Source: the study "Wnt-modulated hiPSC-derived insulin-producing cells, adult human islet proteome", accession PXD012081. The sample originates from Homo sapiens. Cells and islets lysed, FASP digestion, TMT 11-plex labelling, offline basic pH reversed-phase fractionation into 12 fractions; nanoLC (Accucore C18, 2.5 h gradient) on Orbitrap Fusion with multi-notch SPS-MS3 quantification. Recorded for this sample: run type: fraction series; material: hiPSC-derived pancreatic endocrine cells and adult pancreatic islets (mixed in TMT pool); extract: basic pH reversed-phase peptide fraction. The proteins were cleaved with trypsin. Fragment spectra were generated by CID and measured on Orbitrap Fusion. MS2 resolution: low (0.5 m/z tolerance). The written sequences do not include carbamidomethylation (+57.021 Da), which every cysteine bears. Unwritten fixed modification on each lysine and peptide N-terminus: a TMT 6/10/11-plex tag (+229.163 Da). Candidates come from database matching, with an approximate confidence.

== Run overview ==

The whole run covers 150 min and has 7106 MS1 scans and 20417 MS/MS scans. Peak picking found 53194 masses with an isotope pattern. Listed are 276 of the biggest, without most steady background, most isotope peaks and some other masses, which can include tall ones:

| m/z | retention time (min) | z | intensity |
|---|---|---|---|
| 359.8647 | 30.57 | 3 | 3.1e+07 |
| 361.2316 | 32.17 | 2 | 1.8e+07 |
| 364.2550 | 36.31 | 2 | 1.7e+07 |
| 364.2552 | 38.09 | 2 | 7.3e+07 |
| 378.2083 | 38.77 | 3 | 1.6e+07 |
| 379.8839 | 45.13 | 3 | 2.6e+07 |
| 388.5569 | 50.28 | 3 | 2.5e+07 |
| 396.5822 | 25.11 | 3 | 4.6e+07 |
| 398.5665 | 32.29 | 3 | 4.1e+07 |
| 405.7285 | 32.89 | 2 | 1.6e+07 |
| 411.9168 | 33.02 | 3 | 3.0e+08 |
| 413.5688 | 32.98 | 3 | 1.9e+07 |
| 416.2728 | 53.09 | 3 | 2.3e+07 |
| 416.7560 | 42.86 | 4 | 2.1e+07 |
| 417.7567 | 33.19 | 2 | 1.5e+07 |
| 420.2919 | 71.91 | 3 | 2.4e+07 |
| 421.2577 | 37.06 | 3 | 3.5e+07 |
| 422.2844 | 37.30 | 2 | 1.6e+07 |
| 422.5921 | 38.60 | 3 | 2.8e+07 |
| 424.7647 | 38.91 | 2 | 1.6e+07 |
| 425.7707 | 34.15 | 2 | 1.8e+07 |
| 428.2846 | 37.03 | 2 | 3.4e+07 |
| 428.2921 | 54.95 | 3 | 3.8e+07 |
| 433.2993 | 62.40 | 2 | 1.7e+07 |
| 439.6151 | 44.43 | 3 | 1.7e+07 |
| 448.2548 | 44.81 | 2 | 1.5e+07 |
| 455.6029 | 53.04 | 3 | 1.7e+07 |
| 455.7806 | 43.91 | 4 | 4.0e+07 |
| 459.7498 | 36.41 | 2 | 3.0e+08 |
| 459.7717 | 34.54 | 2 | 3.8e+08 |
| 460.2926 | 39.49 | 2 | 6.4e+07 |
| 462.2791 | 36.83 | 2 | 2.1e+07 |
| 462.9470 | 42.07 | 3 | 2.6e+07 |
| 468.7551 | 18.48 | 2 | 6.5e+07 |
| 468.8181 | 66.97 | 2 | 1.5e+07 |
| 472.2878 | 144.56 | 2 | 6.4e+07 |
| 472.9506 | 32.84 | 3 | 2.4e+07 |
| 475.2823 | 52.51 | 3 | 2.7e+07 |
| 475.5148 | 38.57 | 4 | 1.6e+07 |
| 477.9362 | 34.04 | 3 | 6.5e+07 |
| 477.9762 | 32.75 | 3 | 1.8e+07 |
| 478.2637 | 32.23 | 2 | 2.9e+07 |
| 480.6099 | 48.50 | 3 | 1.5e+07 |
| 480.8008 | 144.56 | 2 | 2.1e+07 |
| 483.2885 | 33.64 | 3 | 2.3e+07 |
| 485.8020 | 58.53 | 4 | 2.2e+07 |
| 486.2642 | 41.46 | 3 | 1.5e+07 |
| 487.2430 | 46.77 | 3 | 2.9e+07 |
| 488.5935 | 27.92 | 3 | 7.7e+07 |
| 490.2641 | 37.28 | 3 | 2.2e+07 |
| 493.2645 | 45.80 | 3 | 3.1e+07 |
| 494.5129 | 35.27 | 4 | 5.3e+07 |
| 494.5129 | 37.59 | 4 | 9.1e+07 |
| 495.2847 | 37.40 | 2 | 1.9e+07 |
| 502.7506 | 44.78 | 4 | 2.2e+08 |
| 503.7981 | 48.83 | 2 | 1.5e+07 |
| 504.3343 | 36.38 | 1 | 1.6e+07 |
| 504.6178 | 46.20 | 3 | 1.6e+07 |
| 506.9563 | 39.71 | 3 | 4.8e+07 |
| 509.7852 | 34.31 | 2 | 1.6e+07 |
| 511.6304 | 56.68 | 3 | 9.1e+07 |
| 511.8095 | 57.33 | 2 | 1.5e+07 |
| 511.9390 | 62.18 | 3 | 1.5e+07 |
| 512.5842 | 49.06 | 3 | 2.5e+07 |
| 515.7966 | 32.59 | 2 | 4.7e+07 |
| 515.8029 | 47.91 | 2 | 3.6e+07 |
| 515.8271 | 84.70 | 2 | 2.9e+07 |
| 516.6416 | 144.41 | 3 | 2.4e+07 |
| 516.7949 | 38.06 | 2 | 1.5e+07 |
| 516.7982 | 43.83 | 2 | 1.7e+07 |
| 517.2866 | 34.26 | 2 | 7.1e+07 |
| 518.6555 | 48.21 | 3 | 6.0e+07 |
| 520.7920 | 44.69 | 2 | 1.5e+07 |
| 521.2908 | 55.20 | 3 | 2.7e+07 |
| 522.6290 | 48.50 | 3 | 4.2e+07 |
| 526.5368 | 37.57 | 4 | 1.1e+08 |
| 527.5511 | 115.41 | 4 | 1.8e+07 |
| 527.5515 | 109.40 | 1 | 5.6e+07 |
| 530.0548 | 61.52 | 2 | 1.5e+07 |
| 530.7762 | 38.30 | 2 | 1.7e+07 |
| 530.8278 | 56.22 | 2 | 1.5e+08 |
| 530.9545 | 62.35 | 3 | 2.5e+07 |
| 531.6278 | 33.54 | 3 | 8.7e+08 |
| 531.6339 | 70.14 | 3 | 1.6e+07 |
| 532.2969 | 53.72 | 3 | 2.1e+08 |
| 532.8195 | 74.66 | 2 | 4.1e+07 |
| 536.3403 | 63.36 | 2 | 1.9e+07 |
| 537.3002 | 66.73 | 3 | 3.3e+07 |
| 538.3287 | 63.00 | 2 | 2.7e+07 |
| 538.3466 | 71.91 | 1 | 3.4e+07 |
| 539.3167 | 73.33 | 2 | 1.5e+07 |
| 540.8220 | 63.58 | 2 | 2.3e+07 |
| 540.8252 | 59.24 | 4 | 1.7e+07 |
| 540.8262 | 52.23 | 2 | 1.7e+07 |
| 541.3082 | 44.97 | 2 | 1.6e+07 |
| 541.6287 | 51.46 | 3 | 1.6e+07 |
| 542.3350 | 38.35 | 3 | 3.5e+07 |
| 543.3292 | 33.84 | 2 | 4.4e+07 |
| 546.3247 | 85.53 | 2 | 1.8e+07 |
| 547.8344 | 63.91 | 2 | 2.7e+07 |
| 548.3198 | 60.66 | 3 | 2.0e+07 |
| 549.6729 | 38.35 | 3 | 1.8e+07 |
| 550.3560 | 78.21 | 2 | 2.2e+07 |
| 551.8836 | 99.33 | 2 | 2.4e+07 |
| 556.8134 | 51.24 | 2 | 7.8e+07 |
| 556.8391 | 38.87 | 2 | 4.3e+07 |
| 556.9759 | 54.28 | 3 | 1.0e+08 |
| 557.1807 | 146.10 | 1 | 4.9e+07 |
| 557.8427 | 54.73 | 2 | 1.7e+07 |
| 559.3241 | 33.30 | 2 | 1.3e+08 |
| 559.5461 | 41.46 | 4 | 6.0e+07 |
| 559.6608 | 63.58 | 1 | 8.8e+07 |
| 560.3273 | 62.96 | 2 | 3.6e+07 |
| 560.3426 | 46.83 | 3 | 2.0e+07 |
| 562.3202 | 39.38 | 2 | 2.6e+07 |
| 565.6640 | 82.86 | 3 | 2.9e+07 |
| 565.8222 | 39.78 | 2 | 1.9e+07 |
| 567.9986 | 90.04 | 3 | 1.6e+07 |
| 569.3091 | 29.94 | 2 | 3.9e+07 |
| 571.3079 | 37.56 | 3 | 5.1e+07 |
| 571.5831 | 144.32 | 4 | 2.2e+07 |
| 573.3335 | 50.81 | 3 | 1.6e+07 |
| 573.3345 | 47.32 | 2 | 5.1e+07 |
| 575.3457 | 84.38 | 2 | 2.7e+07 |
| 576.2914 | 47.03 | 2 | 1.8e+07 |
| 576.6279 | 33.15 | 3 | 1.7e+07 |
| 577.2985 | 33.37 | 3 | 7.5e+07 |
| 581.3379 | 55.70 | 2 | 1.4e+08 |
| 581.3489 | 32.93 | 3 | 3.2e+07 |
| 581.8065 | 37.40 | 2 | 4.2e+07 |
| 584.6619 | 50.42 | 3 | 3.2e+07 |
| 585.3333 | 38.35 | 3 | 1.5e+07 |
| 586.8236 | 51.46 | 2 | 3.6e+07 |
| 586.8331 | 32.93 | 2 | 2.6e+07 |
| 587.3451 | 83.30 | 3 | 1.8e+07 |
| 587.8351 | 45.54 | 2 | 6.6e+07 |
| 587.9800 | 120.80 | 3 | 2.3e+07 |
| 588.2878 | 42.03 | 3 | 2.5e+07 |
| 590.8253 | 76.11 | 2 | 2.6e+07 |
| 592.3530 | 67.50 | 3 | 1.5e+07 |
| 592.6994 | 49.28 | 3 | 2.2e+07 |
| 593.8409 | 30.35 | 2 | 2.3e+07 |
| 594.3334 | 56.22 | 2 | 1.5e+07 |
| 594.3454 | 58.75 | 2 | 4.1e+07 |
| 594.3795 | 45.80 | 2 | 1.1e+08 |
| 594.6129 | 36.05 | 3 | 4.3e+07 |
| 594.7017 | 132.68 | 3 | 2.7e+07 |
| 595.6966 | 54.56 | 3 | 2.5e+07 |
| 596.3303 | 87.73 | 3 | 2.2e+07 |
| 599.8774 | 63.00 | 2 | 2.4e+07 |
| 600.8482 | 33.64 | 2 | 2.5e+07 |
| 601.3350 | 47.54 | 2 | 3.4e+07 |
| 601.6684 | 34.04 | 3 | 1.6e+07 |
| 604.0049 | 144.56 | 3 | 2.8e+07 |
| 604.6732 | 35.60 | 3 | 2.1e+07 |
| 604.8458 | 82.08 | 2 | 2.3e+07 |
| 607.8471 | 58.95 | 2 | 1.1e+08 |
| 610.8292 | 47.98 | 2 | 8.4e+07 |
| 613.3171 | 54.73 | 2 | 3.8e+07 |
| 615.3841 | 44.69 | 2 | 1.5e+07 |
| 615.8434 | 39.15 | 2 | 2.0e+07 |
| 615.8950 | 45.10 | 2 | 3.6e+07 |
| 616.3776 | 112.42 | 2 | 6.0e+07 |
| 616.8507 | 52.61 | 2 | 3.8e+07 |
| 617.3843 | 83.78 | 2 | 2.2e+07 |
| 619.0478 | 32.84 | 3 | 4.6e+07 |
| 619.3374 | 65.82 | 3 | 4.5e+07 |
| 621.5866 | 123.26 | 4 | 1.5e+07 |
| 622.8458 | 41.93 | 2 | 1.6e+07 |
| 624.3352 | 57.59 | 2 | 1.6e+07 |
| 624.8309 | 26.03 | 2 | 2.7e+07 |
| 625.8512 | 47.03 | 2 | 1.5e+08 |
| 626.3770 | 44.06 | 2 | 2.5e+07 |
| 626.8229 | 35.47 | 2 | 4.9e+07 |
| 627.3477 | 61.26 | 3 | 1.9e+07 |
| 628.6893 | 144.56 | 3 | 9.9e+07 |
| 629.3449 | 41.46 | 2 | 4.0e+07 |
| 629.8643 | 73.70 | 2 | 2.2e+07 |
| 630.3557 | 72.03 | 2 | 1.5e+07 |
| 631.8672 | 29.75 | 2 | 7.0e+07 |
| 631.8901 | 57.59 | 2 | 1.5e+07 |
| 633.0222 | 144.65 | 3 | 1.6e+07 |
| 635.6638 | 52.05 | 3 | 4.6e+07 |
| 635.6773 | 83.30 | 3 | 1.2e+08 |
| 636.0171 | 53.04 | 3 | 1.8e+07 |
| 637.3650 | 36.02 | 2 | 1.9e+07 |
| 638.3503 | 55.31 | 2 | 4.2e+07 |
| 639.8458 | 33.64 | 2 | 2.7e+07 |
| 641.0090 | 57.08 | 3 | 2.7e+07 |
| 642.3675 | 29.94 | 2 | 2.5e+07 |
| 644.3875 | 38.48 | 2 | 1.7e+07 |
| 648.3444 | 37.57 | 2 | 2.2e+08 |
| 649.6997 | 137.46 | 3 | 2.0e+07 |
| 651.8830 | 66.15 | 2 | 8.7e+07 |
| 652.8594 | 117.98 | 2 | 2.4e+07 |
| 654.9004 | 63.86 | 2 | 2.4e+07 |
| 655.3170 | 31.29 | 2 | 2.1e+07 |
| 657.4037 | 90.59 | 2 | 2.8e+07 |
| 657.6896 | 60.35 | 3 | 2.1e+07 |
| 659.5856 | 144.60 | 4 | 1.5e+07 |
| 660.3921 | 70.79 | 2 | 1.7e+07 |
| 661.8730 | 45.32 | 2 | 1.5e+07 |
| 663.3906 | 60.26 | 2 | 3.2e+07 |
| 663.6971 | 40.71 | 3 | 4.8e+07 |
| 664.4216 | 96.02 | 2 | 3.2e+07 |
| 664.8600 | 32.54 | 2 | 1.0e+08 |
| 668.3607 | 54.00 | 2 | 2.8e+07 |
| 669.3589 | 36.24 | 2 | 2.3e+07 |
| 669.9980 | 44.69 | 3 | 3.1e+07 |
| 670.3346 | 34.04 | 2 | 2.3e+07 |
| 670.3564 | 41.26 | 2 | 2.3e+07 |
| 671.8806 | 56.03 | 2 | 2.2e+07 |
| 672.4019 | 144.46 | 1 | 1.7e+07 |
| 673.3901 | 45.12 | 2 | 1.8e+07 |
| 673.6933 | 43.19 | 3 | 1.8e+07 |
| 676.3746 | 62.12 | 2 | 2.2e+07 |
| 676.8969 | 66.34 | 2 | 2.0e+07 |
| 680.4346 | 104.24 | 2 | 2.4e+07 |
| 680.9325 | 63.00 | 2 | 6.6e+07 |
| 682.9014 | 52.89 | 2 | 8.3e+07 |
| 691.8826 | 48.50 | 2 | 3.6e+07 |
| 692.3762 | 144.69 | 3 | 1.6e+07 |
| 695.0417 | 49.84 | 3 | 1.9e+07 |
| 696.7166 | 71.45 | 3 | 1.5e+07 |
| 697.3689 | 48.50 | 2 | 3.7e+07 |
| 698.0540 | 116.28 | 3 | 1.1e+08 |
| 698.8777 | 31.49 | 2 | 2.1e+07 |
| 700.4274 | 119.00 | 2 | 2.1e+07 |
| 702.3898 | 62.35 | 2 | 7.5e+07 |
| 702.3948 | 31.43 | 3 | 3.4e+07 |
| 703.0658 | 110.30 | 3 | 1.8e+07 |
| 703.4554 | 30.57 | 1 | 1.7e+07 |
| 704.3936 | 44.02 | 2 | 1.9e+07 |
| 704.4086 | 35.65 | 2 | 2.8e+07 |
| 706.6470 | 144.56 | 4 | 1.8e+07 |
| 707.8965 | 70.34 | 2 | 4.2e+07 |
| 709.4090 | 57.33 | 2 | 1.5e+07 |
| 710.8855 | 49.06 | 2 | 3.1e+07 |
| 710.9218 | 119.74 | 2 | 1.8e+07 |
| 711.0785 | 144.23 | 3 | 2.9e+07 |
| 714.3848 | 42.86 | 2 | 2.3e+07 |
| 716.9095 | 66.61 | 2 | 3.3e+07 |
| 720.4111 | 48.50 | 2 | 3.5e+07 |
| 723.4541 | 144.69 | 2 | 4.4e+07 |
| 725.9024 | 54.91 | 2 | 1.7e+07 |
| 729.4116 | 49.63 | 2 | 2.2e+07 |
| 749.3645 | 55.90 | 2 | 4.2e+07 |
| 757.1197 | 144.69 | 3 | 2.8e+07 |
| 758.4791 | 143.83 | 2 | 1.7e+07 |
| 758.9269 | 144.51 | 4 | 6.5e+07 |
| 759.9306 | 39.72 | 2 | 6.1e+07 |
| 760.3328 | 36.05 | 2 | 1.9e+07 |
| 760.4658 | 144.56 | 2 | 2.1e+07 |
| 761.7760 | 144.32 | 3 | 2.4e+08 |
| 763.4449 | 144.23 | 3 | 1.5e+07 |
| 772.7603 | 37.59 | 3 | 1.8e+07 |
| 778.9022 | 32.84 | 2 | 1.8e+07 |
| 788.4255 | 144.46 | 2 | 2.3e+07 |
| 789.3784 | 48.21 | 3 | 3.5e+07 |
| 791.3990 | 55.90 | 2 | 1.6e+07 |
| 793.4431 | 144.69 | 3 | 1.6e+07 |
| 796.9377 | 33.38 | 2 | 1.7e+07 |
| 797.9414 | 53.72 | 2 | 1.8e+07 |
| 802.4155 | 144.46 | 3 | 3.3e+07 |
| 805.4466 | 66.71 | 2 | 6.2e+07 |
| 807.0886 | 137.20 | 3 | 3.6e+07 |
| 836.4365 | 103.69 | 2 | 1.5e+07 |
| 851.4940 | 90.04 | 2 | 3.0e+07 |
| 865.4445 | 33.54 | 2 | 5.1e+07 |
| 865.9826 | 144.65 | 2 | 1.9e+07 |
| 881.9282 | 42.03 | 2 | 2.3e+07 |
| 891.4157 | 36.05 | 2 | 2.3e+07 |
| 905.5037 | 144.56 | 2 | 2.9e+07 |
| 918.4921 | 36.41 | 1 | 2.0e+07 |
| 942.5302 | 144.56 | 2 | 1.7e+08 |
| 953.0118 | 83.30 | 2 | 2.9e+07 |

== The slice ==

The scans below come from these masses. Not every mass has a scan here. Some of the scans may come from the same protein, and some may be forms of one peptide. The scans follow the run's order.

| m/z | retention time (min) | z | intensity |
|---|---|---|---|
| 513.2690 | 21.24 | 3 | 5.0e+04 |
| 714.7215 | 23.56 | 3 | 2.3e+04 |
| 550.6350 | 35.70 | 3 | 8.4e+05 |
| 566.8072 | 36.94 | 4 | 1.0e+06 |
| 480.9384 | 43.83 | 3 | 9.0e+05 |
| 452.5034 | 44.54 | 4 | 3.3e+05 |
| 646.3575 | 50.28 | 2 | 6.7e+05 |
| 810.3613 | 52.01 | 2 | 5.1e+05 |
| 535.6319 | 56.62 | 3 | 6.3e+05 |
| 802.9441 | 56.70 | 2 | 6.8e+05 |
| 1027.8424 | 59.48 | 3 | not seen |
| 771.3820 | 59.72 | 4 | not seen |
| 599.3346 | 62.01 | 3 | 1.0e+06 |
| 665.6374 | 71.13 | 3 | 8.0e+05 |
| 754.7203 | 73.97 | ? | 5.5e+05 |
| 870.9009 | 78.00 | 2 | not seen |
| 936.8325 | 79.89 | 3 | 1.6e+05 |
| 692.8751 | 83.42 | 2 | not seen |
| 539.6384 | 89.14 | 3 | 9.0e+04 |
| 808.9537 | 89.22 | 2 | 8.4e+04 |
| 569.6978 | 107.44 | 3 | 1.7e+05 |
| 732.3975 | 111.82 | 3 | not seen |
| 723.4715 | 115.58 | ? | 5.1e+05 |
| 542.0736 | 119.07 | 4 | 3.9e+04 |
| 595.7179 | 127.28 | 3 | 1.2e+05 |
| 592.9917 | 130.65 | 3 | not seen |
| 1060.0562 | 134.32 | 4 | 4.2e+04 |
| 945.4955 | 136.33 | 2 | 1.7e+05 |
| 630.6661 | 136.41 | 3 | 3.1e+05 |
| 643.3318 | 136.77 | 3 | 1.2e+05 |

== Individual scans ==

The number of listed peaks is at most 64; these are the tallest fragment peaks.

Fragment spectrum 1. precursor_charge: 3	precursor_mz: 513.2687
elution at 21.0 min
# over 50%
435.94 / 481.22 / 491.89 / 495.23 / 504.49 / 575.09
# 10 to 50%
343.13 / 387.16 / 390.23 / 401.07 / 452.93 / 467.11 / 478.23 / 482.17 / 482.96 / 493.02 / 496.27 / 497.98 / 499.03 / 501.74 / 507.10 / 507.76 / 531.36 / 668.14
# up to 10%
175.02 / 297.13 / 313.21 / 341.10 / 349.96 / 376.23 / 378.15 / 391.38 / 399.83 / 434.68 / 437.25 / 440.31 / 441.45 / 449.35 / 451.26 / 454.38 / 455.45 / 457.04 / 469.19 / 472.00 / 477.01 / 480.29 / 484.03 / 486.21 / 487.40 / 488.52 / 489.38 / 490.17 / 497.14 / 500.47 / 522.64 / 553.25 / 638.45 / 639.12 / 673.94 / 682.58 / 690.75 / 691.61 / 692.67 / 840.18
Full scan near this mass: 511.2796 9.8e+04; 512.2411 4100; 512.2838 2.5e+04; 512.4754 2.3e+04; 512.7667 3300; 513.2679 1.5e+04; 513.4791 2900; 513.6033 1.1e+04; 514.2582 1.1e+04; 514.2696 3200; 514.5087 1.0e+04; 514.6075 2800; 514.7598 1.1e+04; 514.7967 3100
Fragment ions:
- y1, 175.02
- y3, 390.23
- y5, 668.14
- b6^2, 435.94
- b8^2, 575.09
- b10^2, 682.58
- b2-NH3, 440.31
- y3 isotope, 391.38
Proposed peptide: RALQGDYDQSR
Est. probability: 98%

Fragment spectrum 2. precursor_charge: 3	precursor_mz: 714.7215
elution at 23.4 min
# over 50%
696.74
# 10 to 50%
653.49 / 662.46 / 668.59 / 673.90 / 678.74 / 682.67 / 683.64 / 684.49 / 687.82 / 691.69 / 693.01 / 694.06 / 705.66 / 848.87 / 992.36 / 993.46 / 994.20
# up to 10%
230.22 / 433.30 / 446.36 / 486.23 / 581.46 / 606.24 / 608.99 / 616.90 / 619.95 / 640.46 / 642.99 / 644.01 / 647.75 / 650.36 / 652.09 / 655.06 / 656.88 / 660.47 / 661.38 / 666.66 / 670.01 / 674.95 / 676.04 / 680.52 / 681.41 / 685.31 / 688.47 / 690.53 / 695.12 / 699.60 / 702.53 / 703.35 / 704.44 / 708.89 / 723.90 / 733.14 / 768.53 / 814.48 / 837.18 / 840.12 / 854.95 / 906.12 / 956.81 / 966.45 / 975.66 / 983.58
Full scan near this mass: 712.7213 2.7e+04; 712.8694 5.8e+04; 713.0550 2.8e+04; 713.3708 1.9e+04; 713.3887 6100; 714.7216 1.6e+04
Fragment ions:
- y2, 433.30
- y7, 966.45
- y12^2, 848.87
- b2, 446.36
- b8^2, 653.49
- b9^2, 696.74
- b9-H2O^2, 687.82
Proposed peptide: TDGSQKTESSTEGK
Est. probability: 90%

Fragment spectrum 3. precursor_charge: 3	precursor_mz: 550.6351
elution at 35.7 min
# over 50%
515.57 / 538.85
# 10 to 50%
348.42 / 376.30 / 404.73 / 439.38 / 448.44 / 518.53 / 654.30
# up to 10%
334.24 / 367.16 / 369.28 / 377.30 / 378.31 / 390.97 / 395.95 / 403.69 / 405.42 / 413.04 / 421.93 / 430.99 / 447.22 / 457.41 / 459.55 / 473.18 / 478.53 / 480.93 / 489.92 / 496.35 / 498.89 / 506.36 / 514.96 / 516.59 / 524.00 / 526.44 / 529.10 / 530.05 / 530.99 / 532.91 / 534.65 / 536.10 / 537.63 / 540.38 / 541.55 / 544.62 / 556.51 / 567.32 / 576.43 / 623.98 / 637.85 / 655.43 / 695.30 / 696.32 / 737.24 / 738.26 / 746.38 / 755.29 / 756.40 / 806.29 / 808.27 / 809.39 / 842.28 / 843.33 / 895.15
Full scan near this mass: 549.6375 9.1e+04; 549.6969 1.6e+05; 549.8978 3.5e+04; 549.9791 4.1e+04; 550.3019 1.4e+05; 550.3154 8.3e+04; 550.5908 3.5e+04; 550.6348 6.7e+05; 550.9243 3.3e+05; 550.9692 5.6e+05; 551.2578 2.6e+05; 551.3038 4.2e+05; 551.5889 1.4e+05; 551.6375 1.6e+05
Fragment ions:
- y1, 376.30
- y3, 654.30
- y4, 755.29
- y5, 842.28
- y5^2, 421.93
- b3, 567.32
- b4, 695.30
- b4^2, 348.42
- b5, 808.27
- b5^2, 404.73
- b6^2, 448.44
- b7^2, 498.89
- b9^2, 637.85
- b6-H2O^2, 439.38
- y1 isotope, 377.30
- y3 isotope, 655.43
- b4 isotope, 696.32
- y4 isotope, 756.40
- b5 isotope, 809.39
- y5 isotope, 843.33
Proposed peptide: HEAQLSTDYK
Est. probability: 99%

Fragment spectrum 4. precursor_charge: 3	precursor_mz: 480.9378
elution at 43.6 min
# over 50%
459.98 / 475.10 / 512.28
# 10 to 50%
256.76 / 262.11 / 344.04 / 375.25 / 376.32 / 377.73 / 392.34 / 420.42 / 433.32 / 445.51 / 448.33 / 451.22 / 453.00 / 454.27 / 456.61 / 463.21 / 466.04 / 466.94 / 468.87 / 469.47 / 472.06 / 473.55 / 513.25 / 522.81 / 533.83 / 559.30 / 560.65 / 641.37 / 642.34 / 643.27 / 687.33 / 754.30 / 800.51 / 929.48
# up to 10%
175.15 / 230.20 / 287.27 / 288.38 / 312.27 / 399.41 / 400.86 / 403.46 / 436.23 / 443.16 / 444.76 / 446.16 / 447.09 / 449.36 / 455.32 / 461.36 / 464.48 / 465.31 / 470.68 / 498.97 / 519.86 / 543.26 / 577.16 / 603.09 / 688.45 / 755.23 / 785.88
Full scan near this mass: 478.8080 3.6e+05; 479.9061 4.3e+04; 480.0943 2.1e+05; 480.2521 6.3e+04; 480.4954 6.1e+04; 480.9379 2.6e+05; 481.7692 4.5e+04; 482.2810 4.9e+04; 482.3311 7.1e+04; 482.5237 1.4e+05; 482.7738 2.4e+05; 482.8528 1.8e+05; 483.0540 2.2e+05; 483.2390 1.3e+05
Fragment ions:
- y1, 175.15
- y2, 262.11
- y3, 375.25
- y4, 512.28
- y4^2, 256.76
- y5, 641.37
- y6, 754.30
- y6^2, 377.73
- b3, 559.30
- b4, 687.33
- b5, 800.51
- b5^2, 400.86
- b6, 929.48
- b7^2, 533.83
- y5-H2O^2, 312.27
- parent-H2O^3, 475.10
- y4 isotope, 513.25
- y5 isotope, 642.34
- b4 isotope, 688.45
- y6 isotope, 755.23
Proposed peptide: TEVQLEHLSR
Est. probability: 99%

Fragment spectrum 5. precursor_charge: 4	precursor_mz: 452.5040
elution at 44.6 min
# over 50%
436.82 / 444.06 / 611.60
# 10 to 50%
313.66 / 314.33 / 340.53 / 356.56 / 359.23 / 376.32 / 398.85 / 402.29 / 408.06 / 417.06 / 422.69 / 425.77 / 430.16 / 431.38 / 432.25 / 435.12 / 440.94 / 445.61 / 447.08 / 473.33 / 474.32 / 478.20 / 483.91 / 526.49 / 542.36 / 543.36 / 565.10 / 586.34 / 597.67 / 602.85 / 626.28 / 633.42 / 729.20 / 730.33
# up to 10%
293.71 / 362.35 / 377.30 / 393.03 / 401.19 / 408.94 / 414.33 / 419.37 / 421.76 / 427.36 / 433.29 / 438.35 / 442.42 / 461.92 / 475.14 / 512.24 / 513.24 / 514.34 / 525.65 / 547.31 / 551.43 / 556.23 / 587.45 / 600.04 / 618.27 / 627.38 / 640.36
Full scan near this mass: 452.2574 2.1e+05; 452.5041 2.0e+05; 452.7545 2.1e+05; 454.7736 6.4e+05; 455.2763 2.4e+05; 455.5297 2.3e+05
Fragment ions:
- y3, 359.23
- y4, 473.33
- y5, 586.34
- y6^2, 362.35
- y7^2, 419.37
- y9^2, 565.10
- y10^2, 633.42
- b2, 414.33
- b3, 542.36
- b8^2, 611.60
- y4 isotope, 474.32
- y5 isotope, 587.45
Proposed peptide: ALQHYQNHLNIAR
Est. probability: 99%

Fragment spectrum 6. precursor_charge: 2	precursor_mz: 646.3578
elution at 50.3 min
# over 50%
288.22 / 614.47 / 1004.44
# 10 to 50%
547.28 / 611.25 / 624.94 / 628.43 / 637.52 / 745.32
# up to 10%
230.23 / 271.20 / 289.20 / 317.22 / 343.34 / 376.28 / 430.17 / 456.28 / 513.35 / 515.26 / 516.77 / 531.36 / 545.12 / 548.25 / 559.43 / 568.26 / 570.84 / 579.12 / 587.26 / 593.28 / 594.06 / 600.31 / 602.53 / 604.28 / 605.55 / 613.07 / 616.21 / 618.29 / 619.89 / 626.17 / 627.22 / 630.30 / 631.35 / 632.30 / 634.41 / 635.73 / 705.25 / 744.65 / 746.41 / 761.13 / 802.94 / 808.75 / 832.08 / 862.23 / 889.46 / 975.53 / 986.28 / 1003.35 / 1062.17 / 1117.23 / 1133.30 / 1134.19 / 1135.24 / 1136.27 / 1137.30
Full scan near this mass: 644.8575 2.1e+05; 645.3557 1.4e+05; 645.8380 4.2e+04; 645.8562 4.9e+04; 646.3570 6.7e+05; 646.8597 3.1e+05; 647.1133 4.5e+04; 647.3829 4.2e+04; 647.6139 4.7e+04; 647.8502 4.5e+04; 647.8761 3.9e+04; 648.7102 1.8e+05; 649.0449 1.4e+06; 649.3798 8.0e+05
Fragment ions:
- y2, 288.22
- y5, 547.28
- y8, 862.23
- y9, 975.53
- b1, 317.22
- b2, 430.17
- b3, 531.36
- b4, 630.30
- b5, 745.32
- b7, 889.46
- b8, 1004.44
- y2-NH3, 271.20
- parent-H2O^2, 637.52
- y5 isotope, 548.25
- b4 isotope, 631.35
- b5 isotope, 746.41
Proposed peptide: SLTVDSGDIR
Est. probability: 99%

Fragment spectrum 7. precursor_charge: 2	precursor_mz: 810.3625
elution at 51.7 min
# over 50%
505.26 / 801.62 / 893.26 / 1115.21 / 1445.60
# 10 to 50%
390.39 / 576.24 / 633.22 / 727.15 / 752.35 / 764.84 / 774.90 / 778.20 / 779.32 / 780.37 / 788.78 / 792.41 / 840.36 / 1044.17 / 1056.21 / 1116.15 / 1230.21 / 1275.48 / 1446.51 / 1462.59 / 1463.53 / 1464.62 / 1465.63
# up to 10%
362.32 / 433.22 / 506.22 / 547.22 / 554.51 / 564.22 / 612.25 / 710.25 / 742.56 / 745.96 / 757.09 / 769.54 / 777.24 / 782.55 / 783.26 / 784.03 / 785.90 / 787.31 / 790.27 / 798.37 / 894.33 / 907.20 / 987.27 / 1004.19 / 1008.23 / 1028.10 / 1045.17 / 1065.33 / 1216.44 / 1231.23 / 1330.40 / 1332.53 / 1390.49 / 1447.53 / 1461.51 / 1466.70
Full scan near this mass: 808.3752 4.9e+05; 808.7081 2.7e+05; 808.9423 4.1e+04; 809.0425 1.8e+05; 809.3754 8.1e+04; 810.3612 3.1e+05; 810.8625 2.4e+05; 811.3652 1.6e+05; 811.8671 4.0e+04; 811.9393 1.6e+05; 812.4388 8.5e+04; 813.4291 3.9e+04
Fragment ions:
- y4, 564.22
- y5, 727.15
- y6, 840.36
- y7, 987.27
- y8, 1044.17
- y9, 1115.21
- y10, 1230.21
- b2, 505.26
- b3, 576.24
- b4, 633.22
- b5, 780.37
- b6, 893.26
- b7, 1056.21
- b8, 1216.44
- b9, 1330.40
- b10, 1445.60
- y4-NH3, 547.22
- y5-NH3, 710.25
- parent-H2O^2, 801.62
- b2 isotope, 506.22
- b6 isotope, 894.33
- y8 isotope, 1045.17
- y9 isotope, 1116.15
- y10 isotope, 1231.23
- b10 isotope, 1446.51
Proposed peptide: CDAGFIYCNDR
Est. probability: 99%

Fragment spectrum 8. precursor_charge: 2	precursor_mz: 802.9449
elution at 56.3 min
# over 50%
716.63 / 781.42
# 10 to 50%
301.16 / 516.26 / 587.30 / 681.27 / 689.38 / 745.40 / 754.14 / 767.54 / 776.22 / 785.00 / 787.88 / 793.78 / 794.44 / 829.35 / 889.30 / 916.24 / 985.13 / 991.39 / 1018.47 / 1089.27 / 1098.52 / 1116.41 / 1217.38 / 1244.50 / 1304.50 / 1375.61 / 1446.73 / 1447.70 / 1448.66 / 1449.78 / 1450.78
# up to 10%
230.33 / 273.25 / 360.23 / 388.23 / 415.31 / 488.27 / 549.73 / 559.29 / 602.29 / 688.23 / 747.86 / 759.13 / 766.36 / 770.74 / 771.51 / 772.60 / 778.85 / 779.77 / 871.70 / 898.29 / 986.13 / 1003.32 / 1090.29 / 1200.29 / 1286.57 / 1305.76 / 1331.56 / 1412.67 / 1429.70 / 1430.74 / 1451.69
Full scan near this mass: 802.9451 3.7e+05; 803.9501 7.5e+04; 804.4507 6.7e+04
Fragment ions:
- y5, 602.29
- y6, 689.38
- y7, 776.22
- y8, 889.30
- y9, 1018.47
- y10, 1089.27
- y11, 1217.38
- y12, 1304.50
- b1, 301.16
- b2, 388.23
- b3, 516.26
- b4, 587.30
- b6, 829.35
- b7, 916.24
- b8, 1003.32
- b9, 1116.41
- b10, 1244.50
- b11, 1331.56
- b12, 1430.74
- y12-H2O, 1286.57
- b7-H2O, 898.29
- b9-H2O, 1098.52
- b12-H2O, 1412.67
- a1, 273.25
- a2, 360.23
- a3, 488.27
- a4, 559.29
- a5, 688.23
- parent-H2O^2, 793.78
- y10 isotope, 1090.29
Proposed peptide: ASQAEISSLQSVR
Est. probability: 99%

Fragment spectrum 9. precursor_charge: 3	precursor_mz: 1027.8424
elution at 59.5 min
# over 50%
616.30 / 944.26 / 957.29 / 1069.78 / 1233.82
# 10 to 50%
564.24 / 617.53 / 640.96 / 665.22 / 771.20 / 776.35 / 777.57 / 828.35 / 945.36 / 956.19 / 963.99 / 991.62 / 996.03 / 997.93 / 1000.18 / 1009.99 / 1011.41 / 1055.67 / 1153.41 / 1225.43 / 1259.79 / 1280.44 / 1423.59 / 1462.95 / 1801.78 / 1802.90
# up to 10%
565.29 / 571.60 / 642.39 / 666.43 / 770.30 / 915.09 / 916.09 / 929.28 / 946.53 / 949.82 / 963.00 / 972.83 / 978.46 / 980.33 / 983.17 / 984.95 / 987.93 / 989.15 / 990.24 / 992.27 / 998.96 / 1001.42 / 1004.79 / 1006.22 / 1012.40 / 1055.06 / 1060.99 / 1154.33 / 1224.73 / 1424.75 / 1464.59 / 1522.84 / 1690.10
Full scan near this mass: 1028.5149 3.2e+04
Fragment ions:
- y3, 564.24
- y5, 776.35
- y7, 944.26
- y17, 1801.78
- y22^2, 1233.82
- b4, 616.30
- b9, 1280.44
- b9^2, 640.96
- b17^2, 963.00
- b19^2, 1069.78
- b21^2, 1153.41
- b23^2, 1259.79
- y22-H2O^2, 1224.73
- b11-NH3, 1464.59
- b18-NH3^2 or b18-H2O^2, 1011.41
- y3 isotope, 565.29
- y7 isotope, 945.36
- y17 isotope, 1802.90
Proposed peptide: SLADYRTEDSNAGNSGGNVPAPDSTK
Est. probability: 60%
Other contenders: none of these [40%]

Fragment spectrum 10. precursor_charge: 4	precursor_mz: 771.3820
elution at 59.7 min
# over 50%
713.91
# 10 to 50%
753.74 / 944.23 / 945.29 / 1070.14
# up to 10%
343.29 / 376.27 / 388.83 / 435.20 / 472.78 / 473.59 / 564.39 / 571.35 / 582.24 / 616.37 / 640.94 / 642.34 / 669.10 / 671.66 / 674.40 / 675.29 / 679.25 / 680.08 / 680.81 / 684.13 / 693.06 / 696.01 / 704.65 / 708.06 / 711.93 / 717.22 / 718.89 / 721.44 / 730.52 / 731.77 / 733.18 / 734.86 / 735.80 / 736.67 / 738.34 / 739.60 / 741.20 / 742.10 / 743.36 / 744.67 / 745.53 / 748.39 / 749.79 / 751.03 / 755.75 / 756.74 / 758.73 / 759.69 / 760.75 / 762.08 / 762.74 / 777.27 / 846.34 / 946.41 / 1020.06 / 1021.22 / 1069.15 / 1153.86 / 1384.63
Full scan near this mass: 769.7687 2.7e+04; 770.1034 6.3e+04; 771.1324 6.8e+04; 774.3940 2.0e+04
Fragment ions:
- y1, 376.27
- y3, 564.39
- y5^2, 388.83
- y7, 944.23
- y7^2, 472.78
- y13^2, 736.67
- b9^2, 640.94
- b19^2, 1070.14
- b19^3, 713.91
- y7 isotope, 945.29
Proposed peptide: SLADYRTEDSN[+0.9840]AGNSGGNVPAPDSTK
Est. probability: 40%
Other contenders: SLADYRTEDSNAGN[+0.9840]SGGNVPAPDSTK [20%]; SLADYRTEDSNAGNSGGNVPAPDSTK as its M+1 isotope [15%]; SLADYRTEDSNAGNSGGN[+0.9840]VPAPDSTK [15%]

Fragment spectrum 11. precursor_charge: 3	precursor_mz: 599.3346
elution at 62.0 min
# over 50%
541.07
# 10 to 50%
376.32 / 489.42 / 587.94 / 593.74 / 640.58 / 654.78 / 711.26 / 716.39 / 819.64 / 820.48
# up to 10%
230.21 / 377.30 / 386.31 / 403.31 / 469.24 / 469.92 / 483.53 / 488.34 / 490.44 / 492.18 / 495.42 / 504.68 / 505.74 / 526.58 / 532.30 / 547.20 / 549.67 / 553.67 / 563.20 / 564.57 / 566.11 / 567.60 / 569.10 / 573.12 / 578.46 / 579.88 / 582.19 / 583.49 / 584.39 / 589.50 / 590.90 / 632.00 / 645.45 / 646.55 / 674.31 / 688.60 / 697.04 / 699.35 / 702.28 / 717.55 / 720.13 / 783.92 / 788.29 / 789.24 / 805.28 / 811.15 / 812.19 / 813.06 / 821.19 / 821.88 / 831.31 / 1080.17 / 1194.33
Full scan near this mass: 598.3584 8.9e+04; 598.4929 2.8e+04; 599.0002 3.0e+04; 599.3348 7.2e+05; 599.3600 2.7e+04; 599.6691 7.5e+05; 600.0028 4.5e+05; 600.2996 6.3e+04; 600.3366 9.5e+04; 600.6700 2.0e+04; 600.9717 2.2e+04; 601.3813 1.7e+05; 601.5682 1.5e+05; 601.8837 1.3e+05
Fragment ions:
- y1, 376.32
- y2, 489.42
- y4, 716.39
- b7^2, 483.53
- b8^2, 541.07
- b10^2, 654.78
- b11^2, 711.26
- y3-H2O, 584.39
- y9-H2O^2, 587.94
- y11-H2O^2, 697.04
- b10-H2O^2, 645.45
- parent-H2O^3, 593.74
- y1 isotope, 377.30
- y2 isotope, 490.44
- y4 isotope, 717.55
Proposed peptide: RFASGGCDNLIK
Est. probability: 99%

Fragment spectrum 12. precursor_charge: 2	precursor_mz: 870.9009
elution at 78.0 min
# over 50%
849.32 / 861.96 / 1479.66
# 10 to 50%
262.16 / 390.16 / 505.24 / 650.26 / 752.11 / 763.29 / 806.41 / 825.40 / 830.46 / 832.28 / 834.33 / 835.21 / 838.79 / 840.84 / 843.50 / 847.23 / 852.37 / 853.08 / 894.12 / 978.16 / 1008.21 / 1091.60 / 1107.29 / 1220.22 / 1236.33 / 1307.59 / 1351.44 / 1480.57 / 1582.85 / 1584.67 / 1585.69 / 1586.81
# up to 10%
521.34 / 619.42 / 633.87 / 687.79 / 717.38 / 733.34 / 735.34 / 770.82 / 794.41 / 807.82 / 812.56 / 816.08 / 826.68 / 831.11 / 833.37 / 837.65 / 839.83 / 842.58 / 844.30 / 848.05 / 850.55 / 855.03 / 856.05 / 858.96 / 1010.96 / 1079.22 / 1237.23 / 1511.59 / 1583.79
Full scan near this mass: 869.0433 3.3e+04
Fragment ions:
- y2, 262.16
- y5, 505.24
- y7, 733.34
- y8, 847.23
- y9, 978.16
- y10, 1091.60
- y11, 1220.22
- y12, 1351.44
- b1, 390.16
- b2, 521.34
- b3, 650.26
- b4, 763.29
- b5, 894.12
- b6, 1008.21
- b7, 1107.29
- b8, 1236.33
- b9, 1307.59
- b11, 1479.66
- a4, 735.34
- parent-H2O^2, 861.96
- y8 isotope, 848.05
- b8 isotope, 1237.23
- b11 isotope, 1480.57
Proposed peptide: CMEIMNVEAGDSR
Est. probability: 99%

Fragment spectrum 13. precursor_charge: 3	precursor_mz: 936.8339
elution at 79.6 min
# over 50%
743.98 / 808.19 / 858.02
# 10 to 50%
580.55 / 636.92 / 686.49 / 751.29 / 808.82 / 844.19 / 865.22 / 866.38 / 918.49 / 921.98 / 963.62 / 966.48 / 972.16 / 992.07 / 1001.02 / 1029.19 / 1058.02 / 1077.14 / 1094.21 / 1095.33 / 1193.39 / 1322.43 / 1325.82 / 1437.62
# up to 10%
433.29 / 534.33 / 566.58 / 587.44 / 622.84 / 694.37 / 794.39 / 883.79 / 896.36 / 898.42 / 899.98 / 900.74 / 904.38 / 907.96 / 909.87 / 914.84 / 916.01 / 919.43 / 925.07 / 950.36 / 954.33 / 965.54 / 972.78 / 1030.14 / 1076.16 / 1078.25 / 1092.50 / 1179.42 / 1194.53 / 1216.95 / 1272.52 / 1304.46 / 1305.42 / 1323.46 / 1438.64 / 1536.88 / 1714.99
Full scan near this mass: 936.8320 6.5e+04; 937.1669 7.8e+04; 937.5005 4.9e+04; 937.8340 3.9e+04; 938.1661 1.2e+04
Fragment ions:
- y3, 534.33
- y4, 694.37
- y5, 751.29
- y6, 808.19
- y7, 865.22
- y8, 966.48
- y9, 1094.21
- y10, 1193.39
- y11, 1322.43
- y12, 1437.62
- b1, 587.44
- b6^2, 580.55
- b7, 1272.52
- b7^2, 636.92
- b9^2, 743.98
- b10^2, 808.82
- b11, 1714.99
- b11^2, 858.02
- b12^2, 921.98
- b13^2, 972.16
- b14^2, 1001.02
- b15^2, 1029.19
- b16^2, 1058.02
- b19^2, 1216.95
- y11-H2O, 1304.46
- b13-H2O^2, 963.62
- b14-H2O^2, 992.07
- b18-H2O^2, 1179.42
- b8^2 or b15^3, 686.49
- y7 isotope, 866.38
- y9 isotope, 1095.33
- y10 isotope, 1194.53
- y11-H2O isotope, 1305.42
- y11 isotope, 1323.46
- y12 isotope, 1438.64
Proposed peptide: KHGCAFLVDEVQTGGGCTGK
Est. probability: 99%

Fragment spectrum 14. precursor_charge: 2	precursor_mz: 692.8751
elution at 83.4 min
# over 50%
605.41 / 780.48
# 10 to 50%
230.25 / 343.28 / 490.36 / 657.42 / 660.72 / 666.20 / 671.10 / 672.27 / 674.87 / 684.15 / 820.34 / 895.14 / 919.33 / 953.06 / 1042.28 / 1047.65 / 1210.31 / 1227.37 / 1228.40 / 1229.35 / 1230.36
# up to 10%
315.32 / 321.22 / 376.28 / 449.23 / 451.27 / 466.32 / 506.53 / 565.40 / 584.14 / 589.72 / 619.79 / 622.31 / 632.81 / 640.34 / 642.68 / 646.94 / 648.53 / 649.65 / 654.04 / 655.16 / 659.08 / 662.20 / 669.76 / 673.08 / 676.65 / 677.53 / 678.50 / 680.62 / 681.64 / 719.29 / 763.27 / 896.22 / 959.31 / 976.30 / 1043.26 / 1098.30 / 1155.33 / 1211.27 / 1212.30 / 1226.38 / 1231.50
Fragment ions:
- y4, 466.32
- y5, 565.40
- y6, 666.20
- y7, 780.48
- y8, 895.14
- y9, 1042.28
- b1, 343.28
- b2, 490.36
- b3, 605.41
- b4, 719.29
- b5, 820.34
- b6, 919.33
- b7, 976.30
- b8, 1047.65
- b9, 1210.31
- y4-NH3, 449.23
- y7-NH3, 763.27
- b7-NH3, 959.31
- a1, 315.32
- parent-H2O^2, 684.15
- y8 isotope, 896.22
- y9 isotope, 1043.26
- b9 isotope, 1211.27
Proposed peptide: LFDNTVGAYR
Est. probability: 99%

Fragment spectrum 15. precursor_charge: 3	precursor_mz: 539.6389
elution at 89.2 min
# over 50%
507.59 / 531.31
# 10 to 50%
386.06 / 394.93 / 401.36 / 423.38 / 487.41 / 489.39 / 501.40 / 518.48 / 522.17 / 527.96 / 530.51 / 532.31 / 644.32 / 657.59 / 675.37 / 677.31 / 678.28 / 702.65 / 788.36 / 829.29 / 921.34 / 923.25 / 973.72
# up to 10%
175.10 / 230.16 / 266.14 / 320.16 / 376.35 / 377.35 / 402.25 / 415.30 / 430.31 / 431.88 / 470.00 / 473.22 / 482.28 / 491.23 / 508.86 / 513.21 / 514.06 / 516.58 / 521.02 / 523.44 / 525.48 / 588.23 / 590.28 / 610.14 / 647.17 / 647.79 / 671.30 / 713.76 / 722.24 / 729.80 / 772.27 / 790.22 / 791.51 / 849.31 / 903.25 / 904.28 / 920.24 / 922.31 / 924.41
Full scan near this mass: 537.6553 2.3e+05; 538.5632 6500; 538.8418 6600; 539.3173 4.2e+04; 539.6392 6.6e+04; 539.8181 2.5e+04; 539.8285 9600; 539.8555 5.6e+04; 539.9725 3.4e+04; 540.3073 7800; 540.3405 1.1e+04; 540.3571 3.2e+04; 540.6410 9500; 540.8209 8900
Fragment ions:
- y1, 175.10
- y4, 531.31
- y4^2, 266.14
- y5, 644.32
- y6, 772.27
- y7, 829.29
- y7^2, 415.30
- b2, 430.31
- b3, 501.40
- b4, 588.23
- b5, 675.37
- b6, 788.36
- b6^2, 394.93
- b7^2, 423.38
- b8, 973.72
- b8^2, 487.41
- y4-H2O, 513.21
- a3, 473.22
- y4 isotope, 532.31
Proposed peptide: TVASSLGQIPMQR
Est. probability: 99%

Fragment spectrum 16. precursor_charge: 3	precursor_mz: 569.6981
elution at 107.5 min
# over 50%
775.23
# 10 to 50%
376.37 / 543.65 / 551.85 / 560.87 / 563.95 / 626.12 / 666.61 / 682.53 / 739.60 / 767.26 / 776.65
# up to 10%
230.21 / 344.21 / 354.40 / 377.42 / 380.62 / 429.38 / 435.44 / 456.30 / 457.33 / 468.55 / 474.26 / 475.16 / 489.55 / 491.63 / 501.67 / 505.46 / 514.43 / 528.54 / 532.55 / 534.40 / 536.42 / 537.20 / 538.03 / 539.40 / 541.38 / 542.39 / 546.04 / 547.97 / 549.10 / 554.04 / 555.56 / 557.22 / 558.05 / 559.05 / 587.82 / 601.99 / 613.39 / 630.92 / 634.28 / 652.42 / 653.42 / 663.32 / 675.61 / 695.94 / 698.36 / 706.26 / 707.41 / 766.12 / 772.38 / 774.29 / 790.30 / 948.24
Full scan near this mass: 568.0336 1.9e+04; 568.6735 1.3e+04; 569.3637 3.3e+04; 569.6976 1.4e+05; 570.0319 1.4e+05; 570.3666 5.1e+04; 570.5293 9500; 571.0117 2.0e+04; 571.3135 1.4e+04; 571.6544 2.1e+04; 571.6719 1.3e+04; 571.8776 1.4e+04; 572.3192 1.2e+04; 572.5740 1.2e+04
Fragment ions:
- y1, 376.37
- y3, 652.42
- y6^2, 626.12
- y7^2, 682.53
- b1, 344.21
- b2, 457.33
- b4, 698.36
- b5^2, 528.54
- b6^2, 601.99
- b7^2, 666.61
- a2, 429.38
- y2 or y4^2, 505.46
- parent-H2O^3, 563.95
- y1 isotope, 377.42
- y3 isotope, 653.42
Proposed peptide: NIIQKFEK
Est. probability: 99%

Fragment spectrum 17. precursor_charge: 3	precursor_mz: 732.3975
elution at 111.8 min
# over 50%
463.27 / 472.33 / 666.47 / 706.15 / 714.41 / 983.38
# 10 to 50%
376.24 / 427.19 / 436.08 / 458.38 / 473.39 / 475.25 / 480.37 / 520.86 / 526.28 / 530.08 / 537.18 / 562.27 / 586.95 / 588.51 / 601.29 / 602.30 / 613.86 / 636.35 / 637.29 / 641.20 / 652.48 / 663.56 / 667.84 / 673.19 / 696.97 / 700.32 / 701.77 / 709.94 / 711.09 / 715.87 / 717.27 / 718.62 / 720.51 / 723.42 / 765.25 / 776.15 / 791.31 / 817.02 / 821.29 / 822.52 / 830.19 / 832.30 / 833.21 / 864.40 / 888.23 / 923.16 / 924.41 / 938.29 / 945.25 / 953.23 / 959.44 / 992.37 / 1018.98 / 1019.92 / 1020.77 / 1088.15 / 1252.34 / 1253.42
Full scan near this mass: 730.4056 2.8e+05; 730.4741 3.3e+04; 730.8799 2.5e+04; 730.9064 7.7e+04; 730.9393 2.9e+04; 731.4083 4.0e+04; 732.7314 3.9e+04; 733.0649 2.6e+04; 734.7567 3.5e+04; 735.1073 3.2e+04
Fragment ions:
- y4, 537.18
- y6, 765.25
- y7, 864.40
- y8, 992.37
- b2, 700.32
- b4^2, 472.33
- b5^2, 520.86
- b8^2, 715.87
- b10^2, 830.19
- b7^2 or y5, 666.47
Proposed peptide: IKNEPYQVVECAMR
Est. probability: 99%

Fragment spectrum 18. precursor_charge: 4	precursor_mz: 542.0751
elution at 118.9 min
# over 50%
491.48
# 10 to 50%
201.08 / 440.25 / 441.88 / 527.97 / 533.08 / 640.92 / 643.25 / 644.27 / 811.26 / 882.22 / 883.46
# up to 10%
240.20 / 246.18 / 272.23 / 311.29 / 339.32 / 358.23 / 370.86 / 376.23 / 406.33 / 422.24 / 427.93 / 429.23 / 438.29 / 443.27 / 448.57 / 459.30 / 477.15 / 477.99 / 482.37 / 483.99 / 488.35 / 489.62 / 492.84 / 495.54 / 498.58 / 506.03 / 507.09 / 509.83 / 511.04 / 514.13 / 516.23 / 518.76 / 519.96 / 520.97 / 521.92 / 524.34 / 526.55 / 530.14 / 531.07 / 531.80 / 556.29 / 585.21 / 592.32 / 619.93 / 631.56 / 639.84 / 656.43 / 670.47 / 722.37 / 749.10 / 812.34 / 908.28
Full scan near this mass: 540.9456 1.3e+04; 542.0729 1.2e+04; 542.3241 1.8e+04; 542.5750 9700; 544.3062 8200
Fragment ions:
- y2, 246.18
- y10^2, 592.32
- y14^2, 749.10
- b16^3, 640.92
- b2-NH3, 482.37
- y9^2 or b13^3, 527.97
Proposed peptide: RLGIGGAQELSLRPLEAR
Est. probability: 55%
Other contenders: none of these [45%]

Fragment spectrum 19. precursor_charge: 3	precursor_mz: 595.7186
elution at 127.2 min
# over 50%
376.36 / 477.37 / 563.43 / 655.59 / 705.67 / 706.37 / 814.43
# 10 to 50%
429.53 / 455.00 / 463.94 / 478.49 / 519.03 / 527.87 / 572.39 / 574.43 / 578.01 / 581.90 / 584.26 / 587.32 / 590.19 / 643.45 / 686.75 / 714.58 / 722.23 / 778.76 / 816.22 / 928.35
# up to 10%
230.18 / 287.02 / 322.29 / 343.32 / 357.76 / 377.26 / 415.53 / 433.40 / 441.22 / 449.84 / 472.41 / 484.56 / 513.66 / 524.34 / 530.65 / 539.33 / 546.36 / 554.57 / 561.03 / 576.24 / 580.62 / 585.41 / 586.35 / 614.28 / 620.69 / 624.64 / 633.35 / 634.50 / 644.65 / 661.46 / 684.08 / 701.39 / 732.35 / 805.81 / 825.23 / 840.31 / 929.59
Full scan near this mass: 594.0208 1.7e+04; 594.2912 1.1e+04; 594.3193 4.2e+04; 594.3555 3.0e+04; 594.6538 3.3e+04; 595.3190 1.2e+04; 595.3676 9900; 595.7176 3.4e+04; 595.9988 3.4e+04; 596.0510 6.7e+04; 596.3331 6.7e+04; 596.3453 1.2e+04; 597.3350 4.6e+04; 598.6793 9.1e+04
Fragment ions:
- y1, 376.36
- y2, 433.40
- y3, 546.36
- y4, 633.35
- y5, 732.35
- y11^2, 686.75
- y12^2, 722.23
- b1, 343.32
- b4, 614.28
- b5, 701.39
- b6^2, 429.53
- b12^2, 705.67
- y9^2 or a4, 586.35
- y1 isotope, 377.26
Proposed peptide: IASLSRPVVSLGK
Est. probability: 85%
Other contenders: none of these [15%]

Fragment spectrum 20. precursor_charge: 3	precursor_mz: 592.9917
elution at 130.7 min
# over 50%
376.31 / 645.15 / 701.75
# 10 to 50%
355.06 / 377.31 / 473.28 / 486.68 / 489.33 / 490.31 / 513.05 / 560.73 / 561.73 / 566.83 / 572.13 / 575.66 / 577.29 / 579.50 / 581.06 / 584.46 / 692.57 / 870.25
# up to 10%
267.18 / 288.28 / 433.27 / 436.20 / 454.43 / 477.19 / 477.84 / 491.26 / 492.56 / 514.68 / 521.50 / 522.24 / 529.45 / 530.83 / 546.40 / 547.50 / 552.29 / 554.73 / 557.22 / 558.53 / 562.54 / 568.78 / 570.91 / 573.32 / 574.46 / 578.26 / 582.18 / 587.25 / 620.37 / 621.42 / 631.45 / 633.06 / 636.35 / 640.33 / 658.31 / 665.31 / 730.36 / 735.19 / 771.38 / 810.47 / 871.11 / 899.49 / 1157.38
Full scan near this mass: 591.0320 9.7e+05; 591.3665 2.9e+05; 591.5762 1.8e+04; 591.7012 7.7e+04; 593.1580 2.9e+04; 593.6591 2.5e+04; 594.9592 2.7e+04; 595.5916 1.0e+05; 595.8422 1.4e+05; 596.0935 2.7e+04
Fragment ions:
- y1, 376.31
- y2, 489.33
- y3, 620.37
- y4, 735.19
- y8^2, 577.29
- b5, 771.38
- b6, 870.25
- b7^2, 486.68
- b8^2, 522.24
- b9, 1157.38
- b9^2, 579.50
- b10^2, 645.15
- b11^2, 701.75
- y11^2 or b11-H2O^2, 692.57
- y1 isotope, 377.31
- y2 isotope, 490.31
- b6 isotope, 871.11
Proposed peptide: YSSGFVTADMIK
Est. probability: 99%

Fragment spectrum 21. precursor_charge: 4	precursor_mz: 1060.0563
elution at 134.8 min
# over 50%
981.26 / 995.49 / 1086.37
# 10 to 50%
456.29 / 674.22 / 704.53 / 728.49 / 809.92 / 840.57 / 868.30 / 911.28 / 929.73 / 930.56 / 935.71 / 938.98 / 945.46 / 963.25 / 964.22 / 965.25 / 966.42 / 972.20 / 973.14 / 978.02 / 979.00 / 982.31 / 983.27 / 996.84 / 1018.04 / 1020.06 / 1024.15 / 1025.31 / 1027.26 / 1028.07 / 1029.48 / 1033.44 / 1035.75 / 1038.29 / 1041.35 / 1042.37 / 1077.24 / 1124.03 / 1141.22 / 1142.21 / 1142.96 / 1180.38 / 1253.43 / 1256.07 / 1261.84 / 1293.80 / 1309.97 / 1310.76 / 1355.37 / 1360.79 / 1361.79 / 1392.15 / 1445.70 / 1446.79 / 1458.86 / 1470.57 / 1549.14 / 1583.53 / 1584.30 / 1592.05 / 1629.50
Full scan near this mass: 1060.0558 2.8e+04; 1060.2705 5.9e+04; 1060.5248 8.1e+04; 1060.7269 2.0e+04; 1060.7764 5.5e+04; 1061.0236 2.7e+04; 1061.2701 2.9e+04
Fragment ions: -
Proposed peptide: unknown

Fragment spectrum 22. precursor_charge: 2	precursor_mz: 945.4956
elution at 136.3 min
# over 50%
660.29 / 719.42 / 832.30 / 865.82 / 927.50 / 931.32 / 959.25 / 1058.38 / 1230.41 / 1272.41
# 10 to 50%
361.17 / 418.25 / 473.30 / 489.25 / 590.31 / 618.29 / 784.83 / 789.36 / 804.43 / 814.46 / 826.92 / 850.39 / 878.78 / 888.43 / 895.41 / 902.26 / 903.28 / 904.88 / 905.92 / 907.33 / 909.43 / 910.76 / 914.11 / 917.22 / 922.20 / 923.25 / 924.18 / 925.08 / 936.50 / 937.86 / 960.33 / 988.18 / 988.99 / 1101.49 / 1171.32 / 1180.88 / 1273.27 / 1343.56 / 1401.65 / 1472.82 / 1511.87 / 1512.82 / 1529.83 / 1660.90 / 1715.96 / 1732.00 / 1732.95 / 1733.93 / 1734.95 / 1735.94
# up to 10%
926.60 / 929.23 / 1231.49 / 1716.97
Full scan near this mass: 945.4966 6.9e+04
Fragment ions:
- y3, 418.25
- y5, 660.29
- y6, 789.36
- y7, 902.26
- y8, 959.25
- y9, 1058.38
- y10, 1171.32
- y11, 1272.41
- y12, 1401.65
- y13, 1529.83
- b1, 361.17
- b2, 489.25
- b3, 618.29
- b4, 719.42
- b5, 832.30
- b6, 931.32
- b7, 988.18
- b8, 1101.49
- b9, 1230.41
- b10, 1343.56
- b11, 1472.82
- b13, 1715.96
- b5-H2O, 814.46
- a3, 590.31
- a5, 804.43
- parent-H2O^2, 936.50
- y7 isotope, 903.28
- y8 isotope, 960.33
- b7 isotope, 988.99
- b9 isotope, 1231.49
- y11 isotope, 1273.27
- b13 isotope, 1716.97
Proposed peptide: MQETLVGLELENER
Est. probability: 99%

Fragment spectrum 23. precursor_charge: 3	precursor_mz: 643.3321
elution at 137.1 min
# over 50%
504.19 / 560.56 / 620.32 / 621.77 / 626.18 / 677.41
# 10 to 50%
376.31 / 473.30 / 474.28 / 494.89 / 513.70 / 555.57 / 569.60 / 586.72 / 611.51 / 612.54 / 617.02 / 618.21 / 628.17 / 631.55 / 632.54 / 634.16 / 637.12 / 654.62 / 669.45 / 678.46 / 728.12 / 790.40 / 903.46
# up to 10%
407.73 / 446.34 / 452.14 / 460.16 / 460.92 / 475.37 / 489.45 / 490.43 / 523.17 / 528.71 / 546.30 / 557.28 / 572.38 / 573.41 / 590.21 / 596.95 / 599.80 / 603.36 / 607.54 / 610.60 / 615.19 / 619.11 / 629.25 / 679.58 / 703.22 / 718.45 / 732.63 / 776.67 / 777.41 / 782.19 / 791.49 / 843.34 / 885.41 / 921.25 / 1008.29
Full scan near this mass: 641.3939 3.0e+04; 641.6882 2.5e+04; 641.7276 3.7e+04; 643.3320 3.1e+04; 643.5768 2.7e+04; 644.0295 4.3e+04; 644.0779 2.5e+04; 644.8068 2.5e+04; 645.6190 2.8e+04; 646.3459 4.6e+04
Fragment ions:
- y1, 376.31
- y3, 620.32
- y4, 677.41
- y5, 790.40
- b4, 782.19
- b6^2, 504.19
- b7^2, 569.60
- b8^2, 626.18
- b9^2, 654.62
- y3-NH3, 603.36
- b2-H2O, 473.30
- b6-H2O^2, 494.89
- parent-H2O^3, 637.12
- b2-H2O isotope, 474.28
- y4 isotope, 678.46
- y5 isotope, 791.49
Proposed peptide: NFMCHSMLGPFK as its M+1 isotope
Est. probability: 98%

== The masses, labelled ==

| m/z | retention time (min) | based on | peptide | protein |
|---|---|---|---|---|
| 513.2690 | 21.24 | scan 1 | RALQGDYDQSR | MAD1L1 |
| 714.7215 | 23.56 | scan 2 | TDGSQKTESSTEGK | MATR3 |
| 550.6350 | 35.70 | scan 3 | HEAQLSTDYK | TTC28 |
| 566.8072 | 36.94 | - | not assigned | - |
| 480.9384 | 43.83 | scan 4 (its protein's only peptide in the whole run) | TEVQLEHLSR | CGREF1 (rests on one peptide) |
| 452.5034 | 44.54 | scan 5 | ALQHYQNHLNIAR | TTC28 |
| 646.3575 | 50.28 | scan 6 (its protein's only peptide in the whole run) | SLTVDSGDIR | ABTB2 (rests on one peptide) |
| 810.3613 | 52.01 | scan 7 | CDAGFIYCNDR | FLRT3 |
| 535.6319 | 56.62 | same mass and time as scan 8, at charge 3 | ASQAEISSLQSVR | GOLGA3 |
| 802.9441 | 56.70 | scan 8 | ASQAEISSLQSVR | GOLGA3 |
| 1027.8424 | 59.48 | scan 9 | SLADYRTEDSNAGNSGGNVPAPDSTK (uncertain) | GOLGA3, if the peptide is right |
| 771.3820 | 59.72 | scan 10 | SLADYRTEDSN[+0.9840]AGNSGGNVPAPDSTK (modification uncertain) | GOLGA3 |
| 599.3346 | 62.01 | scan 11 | RFASGGCDNLIK | SEC13 |
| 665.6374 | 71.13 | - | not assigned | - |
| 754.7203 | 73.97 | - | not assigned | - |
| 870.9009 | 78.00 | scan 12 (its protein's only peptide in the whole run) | CMEIMNVEAGDSR | C1GALT1 (rests on one peptide) |
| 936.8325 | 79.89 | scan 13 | KHGCAFLVDEVQTGGGCTGK | ABAT |
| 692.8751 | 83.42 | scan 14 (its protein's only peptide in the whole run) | LFDNTVGAYR | TMEM223 (rests on one peptide) |
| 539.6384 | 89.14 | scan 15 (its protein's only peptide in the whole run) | TVASSLGQIPMQR | ZNF346 (rests on one peptide) |
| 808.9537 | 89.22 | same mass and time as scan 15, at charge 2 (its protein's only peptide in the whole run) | TVASSLGQIPMQR | ZNF346 (rests on one peptide) |
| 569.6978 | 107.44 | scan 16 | NIIQKFEK | GLB1 |
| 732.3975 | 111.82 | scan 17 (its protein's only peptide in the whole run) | IKNEPYQVVECAMR | TTC17 (rests on one peptide) |
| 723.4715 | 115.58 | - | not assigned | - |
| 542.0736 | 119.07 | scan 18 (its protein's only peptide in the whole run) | RLGIGGAQELSLRPLEAR (uncertain) | PPP1R18, if the peptide is right (rests on one peptide) |
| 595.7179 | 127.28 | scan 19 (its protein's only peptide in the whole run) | IASLSRPVVSLGK | ECHDC3 (rests on one peptide) |
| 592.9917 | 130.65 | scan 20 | YSSGFVTADMIK | CYB5R2 |
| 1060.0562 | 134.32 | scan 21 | not assigned | - |
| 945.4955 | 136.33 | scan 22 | MQETLVGLELENER | MAD1L1 |
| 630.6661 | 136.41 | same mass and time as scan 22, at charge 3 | MQETLVGLELENER | MAD1L1 |
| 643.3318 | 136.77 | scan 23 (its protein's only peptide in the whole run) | NFMCHSMLGPFK as its M+1 isotope | SMC6 (rests on one peptide) |

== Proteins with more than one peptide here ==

- Scans 1 and 22: 2 peptides of Mitotic spindle assembly checkpoint protein MAD1 (MAD1L1, Q9Y6D9). These scans cover residues 296-309 and 529-539 of its 718 residues.
- Scans 3 and 5: 2 peptides of Tetratricopeptide repeat protein 28 (TTC28, Q96AY4). These scans cover residues 573-585 and 1152-1161 of its 2481 residues.
- Scans 8 and 10: 2 peptides of Golgin subfamily A member 3 (GOLGA3, Q08378). These scans cover residues 245-270 and 563-575 of its 1498 residues. Scan 9 may belong here too.